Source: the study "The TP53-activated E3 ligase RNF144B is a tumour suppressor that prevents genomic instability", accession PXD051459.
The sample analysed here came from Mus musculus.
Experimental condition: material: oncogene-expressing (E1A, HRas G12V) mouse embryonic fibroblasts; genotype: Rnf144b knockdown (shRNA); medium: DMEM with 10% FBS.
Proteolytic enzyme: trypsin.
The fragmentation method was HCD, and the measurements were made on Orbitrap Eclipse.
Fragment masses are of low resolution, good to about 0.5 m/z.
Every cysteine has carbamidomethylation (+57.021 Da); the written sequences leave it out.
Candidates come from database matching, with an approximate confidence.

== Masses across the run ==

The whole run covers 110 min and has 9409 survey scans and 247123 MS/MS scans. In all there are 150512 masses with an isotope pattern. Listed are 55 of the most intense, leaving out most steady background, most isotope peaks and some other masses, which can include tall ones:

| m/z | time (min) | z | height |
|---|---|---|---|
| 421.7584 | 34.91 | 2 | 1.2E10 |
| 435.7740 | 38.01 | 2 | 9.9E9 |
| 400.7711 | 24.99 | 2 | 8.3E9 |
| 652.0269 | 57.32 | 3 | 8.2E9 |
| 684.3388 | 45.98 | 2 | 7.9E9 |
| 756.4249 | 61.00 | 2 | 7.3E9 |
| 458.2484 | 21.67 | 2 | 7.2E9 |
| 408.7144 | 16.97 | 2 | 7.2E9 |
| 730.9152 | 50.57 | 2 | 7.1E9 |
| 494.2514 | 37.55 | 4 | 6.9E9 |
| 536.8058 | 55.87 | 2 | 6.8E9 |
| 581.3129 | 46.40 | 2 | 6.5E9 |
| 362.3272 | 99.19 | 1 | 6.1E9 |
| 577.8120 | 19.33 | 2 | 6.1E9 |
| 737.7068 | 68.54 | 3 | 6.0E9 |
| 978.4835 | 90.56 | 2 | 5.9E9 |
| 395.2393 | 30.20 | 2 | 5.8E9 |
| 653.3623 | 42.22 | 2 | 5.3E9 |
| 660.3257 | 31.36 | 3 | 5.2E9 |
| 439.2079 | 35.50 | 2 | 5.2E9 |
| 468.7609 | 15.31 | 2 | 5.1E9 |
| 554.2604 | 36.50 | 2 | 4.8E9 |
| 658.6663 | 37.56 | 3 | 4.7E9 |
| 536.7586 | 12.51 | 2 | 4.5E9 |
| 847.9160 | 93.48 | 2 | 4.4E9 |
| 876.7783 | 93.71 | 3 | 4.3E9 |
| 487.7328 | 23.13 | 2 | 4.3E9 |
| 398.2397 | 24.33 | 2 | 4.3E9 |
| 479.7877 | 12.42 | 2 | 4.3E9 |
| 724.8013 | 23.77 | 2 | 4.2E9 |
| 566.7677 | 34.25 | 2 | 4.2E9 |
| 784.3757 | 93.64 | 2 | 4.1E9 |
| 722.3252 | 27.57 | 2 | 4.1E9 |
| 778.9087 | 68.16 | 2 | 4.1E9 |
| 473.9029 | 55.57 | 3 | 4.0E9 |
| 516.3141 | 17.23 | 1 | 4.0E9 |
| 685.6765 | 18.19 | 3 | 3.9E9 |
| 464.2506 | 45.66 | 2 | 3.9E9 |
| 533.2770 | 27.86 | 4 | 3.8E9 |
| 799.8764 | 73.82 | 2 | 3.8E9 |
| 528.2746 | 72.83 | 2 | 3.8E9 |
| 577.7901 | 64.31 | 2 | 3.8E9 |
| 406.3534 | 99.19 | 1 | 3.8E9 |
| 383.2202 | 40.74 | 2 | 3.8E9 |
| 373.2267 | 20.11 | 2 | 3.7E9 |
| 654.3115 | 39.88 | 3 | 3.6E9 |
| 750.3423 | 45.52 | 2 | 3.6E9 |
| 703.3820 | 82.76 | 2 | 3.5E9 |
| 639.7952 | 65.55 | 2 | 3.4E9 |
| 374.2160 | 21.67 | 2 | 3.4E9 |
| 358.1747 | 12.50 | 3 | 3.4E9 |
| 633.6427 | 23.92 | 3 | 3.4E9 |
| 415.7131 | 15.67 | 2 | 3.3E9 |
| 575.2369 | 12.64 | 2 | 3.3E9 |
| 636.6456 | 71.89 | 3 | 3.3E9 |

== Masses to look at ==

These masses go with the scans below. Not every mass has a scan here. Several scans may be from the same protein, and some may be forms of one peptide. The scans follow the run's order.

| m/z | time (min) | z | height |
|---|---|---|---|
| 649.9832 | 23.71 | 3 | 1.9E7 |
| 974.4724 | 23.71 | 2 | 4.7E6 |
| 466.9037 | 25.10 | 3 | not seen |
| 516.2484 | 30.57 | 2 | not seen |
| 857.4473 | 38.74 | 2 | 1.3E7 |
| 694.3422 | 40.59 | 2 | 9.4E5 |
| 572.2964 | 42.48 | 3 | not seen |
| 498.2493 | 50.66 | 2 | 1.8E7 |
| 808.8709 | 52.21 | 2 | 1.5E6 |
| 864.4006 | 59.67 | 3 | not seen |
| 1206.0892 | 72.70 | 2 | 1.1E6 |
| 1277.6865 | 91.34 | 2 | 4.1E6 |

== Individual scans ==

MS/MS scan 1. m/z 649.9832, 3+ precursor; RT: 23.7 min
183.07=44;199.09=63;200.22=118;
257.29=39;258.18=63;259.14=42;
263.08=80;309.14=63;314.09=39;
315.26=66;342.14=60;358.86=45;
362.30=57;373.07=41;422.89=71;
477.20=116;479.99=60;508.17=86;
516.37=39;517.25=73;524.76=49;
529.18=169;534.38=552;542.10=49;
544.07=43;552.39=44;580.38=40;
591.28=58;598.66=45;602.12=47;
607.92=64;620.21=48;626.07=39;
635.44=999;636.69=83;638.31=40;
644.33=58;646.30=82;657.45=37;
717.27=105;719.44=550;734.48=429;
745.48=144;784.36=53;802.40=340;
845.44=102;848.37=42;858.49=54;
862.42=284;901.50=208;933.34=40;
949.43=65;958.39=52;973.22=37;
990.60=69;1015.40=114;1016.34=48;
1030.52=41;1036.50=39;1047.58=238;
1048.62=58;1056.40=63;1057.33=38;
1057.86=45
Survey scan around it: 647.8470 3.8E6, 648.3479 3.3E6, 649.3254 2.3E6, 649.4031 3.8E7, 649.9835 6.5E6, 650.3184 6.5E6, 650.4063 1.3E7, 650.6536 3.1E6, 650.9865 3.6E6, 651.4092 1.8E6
Top candidate: KEDGSEVGVGGAQVTGSNTR
Estimated confidence: 99%
Marked peaks: y4 at 477.20, b11++ at 508.17, y5 at 534.38, b13++ at 607.92, y6 at 635.44, b6 at 646.30, b14++ at 657.45, y7 at 734.48, b7 at 745.48, b8-H2O at 784.36, b8 at 802.40, y8-NH3 at 845.44, y8 at 862.42, b9 at 901.50, y10 at 990.60, b11 at 1015.40, b11 M+1 at 1016.34, y11 at 1047.58, y11 M+1 at 1048.62

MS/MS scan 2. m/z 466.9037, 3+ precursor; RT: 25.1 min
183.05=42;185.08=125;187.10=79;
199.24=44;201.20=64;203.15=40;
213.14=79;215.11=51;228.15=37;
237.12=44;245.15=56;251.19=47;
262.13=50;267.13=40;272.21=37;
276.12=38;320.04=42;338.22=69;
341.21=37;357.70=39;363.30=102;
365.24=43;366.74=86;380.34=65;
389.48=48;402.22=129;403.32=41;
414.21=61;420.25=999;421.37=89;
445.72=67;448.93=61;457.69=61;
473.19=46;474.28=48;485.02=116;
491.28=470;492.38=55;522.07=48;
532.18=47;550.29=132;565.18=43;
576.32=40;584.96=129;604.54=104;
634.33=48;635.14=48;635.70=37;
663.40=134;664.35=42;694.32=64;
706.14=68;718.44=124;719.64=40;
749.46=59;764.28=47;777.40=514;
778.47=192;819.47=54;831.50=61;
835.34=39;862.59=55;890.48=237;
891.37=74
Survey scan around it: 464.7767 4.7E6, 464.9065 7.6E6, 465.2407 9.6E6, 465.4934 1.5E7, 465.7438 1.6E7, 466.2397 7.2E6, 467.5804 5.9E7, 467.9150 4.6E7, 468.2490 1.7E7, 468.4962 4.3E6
Top candidate: ETAEHLNLAGTSR
Estimated confidence: 99%
Marked peaks: a2 at 203.15, b2-H2O at 213.14, y2-NH3 at 245.15, y2 at 262.13, b6++ at 341.21, y3 at 363.30, y10+++ at 366.74, y4-H2O at 402.22, y4-H2O M+1 at 403.32, y4 at 420.25, y4 M+1 at 421.37, y5-NH3 at 474.28, y9++ at 485.02, y5 at 491.28, y5 M+1 at 492.38, b5-H2O at 550.29, y11++ at 584.96, b6-H2O at 663.40, b6-H2O M+1 at 664.35, y7 at 718.44, y7 M+1 at 719.64, b7-H2O at 777.40, b7-H2O M+1 at 778.47, y8 at 831.50, b8-H2O at 890.48, b8-H2O M+1 at 891.37

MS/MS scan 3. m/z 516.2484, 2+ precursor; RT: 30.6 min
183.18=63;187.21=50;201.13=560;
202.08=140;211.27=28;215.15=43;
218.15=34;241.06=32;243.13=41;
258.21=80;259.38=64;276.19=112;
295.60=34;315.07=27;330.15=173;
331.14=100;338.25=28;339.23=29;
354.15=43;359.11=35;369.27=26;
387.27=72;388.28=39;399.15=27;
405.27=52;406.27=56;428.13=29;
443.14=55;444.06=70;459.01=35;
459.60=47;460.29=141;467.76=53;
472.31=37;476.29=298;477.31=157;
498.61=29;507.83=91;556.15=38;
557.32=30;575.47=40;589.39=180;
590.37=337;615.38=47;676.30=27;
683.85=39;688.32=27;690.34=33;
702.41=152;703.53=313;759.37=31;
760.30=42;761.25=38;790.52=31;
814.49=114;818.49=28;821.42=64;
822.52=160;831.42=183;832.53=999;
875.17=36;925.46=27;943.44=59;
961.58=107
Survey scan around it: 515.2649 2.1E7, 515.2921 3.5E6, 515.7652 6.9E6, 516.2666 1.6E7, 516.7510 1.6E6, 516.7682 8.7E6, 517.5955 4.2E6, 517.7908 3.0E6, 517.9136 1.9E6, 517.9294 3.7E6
Top candidate: unassigned

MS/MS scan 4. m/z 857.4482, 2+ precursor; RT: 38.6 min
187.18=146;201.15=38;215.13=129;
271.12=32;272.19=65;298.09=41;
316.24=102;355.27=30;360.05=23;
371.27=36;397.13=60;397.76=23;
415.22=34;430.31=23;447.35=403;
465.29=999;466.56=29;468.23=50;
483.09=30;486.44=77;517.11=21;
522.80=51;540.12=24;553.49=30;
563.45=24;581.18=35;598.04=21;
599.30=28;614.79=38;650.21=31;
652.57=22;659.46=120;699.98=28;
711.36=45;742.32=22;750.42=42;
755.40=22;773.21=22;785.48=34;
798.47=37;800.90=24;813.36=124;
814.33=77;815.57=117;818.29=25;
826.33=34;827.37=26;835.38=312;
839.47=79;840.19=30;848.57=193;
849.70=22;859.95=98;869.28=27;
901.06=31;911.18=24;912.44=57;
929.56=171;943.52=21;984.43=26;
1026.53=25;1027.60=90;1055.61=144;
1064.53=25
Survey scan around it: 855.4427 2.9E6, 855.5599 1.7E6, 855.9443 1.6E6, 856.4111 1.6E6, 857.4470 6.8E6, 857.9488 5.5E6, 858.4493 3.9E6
Top candidate: TITVALADGGRPDNTGR
Estimated confidence: 99%
Marked peaks: a2 at 187.18, b2 or y2-NH3 at 215.13, b3 at 316.24, b4 at 415.22, y4-NH3 at 430.31, y4 at 447.35, y9++ at 465.29, b5 at 486.44, b7-H2O at 652.57, y6 at 659.46, b8 at 785.48, y7 at 815.57, parent-H2O++ at 848.57, y9-NH3 at 912.44, y9 at 929.56, y10-H2O at 1026.53, y10-NH3 or a11 at 1027.60, b11 at 1055.61

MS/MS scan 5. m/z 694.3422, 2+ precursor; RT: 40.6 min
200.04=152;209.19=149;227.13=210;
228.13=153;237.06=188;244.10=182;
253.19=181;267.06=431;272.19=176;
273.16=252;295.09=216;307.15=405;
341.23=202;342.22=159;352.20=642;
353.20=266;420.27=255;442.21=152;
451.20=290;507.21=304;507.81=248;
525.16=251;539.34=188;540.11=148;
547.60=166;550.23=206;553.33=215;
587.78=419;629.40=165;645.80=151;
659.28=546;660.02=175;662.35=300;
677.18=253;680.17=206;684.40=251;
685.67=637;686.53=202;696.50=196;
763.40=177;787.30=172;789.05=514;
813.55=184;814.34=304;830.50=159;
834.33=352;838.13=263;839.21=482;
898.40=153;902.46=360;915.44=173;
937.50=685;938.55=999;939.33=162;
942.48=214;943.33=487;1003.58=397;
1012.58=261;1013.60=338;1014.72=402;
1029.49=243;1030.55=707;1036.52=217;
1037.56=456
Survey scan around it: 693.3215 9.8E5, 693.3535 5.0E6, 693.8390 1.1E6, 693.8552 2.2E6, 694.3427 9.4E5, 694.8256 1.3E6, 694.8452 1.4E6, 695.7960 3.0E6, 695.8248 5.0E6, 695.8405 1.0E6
Top candidate: VDHVVEVCFQR
Estimated confidence: 95%
Marked peaks: b3 at 352.20, b4 at 451.20, b5 at 550.23, y9++ at 587.78, parent-H2O++ at 685.67, y7 at 937.50, b8 at 938.55, y8 at 1036.52

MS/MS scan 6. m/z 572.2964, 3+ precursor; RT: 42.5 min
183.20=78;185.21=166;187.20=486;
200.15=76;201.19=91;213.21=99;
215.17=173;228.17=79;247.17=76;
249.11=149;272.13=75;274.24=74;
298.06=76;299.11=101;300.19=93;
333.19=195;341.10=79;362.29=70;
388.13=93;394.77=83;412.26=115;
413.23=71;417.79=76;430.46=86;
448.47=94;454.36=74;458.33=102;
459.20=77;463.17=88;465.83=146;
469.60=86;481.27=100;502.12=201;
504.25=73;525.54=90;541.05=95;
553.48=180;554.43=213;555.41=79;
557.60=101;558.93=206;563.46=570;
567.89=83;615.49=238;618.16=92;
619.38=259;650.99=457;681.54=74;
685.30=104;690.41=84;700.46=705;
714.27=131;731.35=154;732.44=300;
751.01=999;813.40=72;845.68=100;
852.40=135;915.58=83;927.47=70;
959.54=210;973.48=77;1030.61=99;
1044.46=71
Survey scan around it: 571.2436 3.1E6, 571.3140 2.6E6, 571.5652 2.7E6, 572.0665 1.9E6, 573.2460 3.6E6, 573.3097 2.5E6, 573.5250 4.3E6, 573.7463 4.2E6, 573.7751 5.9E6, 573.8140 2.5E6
Top candidate: TITVALADGGRPDN(deam)TGR
Estimated confidence: 98%
Marked peaks: a2 at 187.20, b2 at 215.17, b3-H2O at 298.06, y3 at 333.19, y4 at 448.47, a5 at 458.33, y9++ at 465.83, y11++ at 558.93, y5 at 563.46, b12-H2O++ at 567.89, y12++ at 615.49, y13++ at 650.99, y14++ at 700.46, y15++ at 751.01

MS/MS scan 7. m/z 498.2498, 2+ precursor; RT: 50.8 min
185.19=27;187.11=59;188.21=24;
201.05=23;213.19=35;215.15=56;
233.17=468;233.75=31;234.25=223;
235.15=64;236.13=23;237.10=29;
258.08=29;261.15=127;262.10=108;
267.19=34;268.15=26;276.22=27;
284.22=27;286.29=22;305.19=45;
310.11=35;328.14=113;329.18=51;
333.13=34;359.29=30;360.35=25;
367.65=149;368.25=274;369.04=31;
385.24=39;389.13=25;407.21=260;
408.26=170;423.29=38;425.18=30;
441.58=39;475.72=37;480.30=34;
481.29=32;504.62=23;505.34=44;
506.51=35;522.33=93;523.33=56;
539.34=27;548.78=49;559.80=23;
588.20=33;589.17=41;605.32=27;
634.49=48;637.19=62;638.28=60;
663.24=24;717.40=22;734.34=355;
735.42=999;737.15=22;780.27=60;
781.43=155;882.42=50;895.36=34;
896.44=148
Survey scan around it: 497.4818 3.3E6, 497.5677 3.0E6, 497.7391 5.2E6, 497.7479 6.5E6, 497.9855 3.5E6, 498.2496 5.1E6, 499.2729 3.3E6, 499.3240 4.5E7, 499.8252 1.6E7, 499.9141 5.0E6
Top candidate: LFFDPNSR
Estimated confidence: 80%
Not ruled out: none of these (prob. 20%)
Marked peaks: a2 at 233.17, b2 at 261.15, y6++ at 368.25, b3 at 408.26, b4-H2O at 505.34, y5 at 588.20, b6 at 734.34, y6 at 735.42, y7 at 882.42

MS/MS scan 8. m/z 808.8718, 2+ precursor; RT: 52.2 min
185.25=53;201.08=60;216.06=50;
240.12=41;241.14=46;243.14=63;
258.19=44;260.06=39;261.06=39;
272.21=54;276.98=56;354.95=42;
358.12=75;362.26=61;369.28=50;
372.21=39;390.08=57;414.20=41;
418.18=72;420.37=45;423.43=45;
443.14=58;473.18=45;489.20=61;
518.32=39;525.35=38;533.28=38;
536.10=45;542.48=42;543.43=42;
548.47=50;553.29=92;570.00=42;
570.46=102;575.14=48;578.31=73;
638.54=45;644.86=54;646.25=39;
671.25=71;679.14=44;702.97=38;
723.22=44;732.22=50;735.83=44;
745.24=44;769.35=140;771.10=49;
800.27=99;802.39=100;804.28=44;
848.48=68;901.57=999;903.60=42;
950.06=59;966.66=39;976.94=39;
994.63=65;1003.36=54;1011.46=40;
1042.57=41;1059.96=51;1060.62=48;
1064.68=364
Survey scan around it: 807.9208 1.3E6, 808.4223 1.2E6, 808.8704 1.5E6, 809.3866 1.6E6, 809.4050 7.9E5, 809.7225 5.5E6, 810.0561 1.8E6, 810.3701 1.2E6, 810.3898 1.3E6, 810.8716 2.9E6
Top candidate: SSSQYYPSFPSNPR
Estimated confidence: 99%
Marked peaks: y2 at 272.21, a4 at 362.26, y3-NH3 at 369.28, b4-H2O at 372.21, y4 at 473.18, a5 at 525.35, b5 at 553.29, y5 at 570.46, parent-H2O++ at 800.27, y8 at 901.57, y9 at 1064.68

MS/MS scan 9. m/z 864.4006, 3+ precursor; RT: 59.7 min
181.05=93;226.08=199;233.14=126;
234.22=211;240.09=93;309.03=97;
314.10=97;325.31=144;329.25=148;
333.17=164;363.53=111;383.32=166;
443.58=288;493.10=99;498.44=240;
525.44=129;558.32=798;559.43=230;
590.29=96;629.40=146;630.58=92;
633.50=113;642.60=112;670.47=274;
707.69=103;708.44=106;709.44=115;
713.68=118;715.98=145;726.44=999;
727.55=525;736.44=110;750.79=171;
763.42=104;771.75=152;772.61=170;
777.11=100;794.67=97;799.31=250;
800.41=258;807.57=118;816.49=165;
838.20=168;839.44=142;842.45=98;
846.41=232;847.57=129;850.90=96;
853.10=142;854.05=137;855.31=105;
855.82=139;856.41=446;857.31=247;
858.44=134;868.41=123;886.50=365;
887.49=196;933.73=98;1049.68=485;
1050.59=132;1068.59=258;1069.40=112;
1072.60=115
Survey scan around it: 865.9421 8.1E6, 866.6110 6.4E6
Top candidate: RLLDGDEGPN(deam)TGGMGAYCPAPQVSK
Estimated confidence: 95%
Marked peaks: y2 at 234.22, y3 at 333.17, b3 at 383.32, b4 at 498.44, y9++ at 525.44, y5 at 558.32, y5 M+1 at 559.43, y6 at 629.40, b13-H2O++ at 633.50, b13++ at 642.60, b6 at 670.47, y7-NH3 at 709.44, y7 at 726.44, y7 M+1 at 727.55, b15++ at 736.44, b8 at 856.41, b8 M+1 at 857.31, y17++ or y8-H2O at 868.41, y8 at 886.50, y8 M+1 at 887.49, b18++ at 933.73, y9 at 1049.68, y9 M+1 at 1050.59, b10 at 1068.59, b10 M+1 at 1069.40

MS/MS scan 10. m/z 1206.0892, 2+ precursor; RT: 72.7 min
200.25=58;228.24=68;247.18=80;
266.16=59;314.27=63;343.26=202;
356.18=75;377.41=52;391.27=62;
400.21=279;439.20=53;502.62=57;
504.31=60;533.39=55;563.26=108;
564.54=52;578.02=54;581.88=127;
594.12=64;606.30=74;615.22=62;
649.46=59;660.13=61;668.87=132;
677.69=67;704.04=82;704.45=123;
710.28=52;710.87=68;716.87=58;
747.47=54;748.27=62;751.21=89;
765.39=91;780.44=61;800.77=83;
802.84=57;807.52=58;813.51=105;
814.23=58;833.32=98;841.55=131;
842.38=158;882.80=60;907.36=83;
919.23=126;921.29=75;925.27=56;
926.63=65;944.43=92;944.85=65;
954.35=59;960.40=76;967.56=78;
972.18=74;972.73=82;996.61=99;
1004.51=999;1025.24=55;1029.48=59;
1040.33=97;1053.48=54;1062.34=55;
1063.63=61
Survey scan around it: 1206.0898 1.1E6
Top candidate: (pyro)-QLTLQHHMGSADLNATFYGPVK
Estimated confidence: 99%
Marked peaks: y2-H2O at 228.24, y3 at 343.26, y4 at 400.21, b4 at 439.20, y5 at 563.26, b6 at 704.45, y6 at 710.28, b14++ at 765.39, a7 at 813.51, b7 at 841.55, a8 at 944.43, b8 at 972.73, y9 at 996.61, b9 at 1029.48

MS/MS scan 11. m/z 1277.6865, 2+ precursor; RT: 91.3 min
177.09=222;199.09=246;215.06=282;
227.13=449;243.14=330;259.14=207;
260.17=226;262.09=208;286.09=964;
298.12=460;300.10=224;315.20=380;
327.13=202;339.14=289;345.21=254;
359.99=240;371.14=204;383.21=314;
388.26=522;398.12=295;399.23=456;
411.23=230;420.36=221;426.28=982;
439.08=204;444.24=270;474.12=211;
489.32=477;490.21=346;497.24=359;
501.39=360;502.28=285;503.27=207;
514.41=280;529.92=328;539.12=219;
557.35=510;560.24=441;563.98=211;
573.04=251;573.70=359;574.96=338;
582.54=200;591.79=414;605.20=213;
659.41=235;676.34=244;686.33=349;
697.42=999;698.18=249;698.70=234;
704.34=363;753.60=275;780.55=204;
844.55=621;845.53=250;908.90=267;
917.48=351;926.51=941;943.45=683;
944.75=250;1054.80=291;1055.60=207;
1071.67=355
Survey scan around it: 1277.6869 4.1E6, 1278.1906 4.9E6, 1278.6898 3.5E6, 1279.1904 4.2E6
Top candidate: GVEITGFPEAQALGLQVFHAGTALK
Estimated confidence: 90%
Marked peaks: y2 at 260.17, b3 at 286.09, a4 at 371.14, b4 at 399.23, y5 at 489.32, b6 at 557.35, y6 at 560.24, a7 at 676.34, b7-H2O at 686.33, y7 at 697.42, b7 at 704.34, y8 at 844.55, y8 M+1 at 845.53, y9 at 943.45, y10 at 1071.67

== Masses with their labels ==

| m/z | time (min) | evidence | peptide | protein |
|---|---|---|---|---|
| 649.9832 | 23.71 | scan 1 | KEDGSEVGVGGAQVTGSNTR | Cul3 |
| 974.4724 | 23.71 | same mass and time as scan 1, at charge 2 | KEDGSEVGVGGAQVTGSNTR | Cul3 |
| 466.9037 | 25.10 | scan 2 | ETAEHLNLAGTSR | Ppfibp1 |
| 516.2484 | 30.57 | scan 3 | unassigned | - |
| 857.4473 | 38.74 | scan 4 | TITVALADGGRPDNTGR | Aars1 |
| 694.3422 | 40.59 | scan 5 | VDHVVEVCFQR | Cul4a |
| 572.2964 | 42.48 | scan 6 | TITVALADGGRPDN(deam)TGR | Aars1 |
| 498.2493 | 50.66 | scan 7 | LFFDPNSR (uncertain) | Eppk1, if the peptide is right |
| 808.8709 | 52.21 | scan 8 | SSSQYYPSFPSNPR | Tcf3 |
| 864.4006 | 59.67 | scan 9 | RLLDGDEGPN(deam)TGGMGAYCPAPQVSK | Gart |
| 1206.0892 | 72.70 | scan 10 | (pyro)-QLTLQHHMGSADLNATFYGPVK | Cul3 |
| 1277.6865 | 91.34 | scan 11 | GVEITGFPEAQALGLQVFHAGTALK | Gart |

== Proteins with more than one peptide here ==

- Scans 1 and 10: 2 peptides of Cullin-3 (Cul3, Q9JLV5). These scans cover residues 547-588 of its 768 residues.
- Scans 9 and 11: 2 peptides of Trifunctional purine biosynthetic protein adenosine-3 (Gart, Q64737). These scans cover residues 220-244 and 351-375 of its 1010 residues.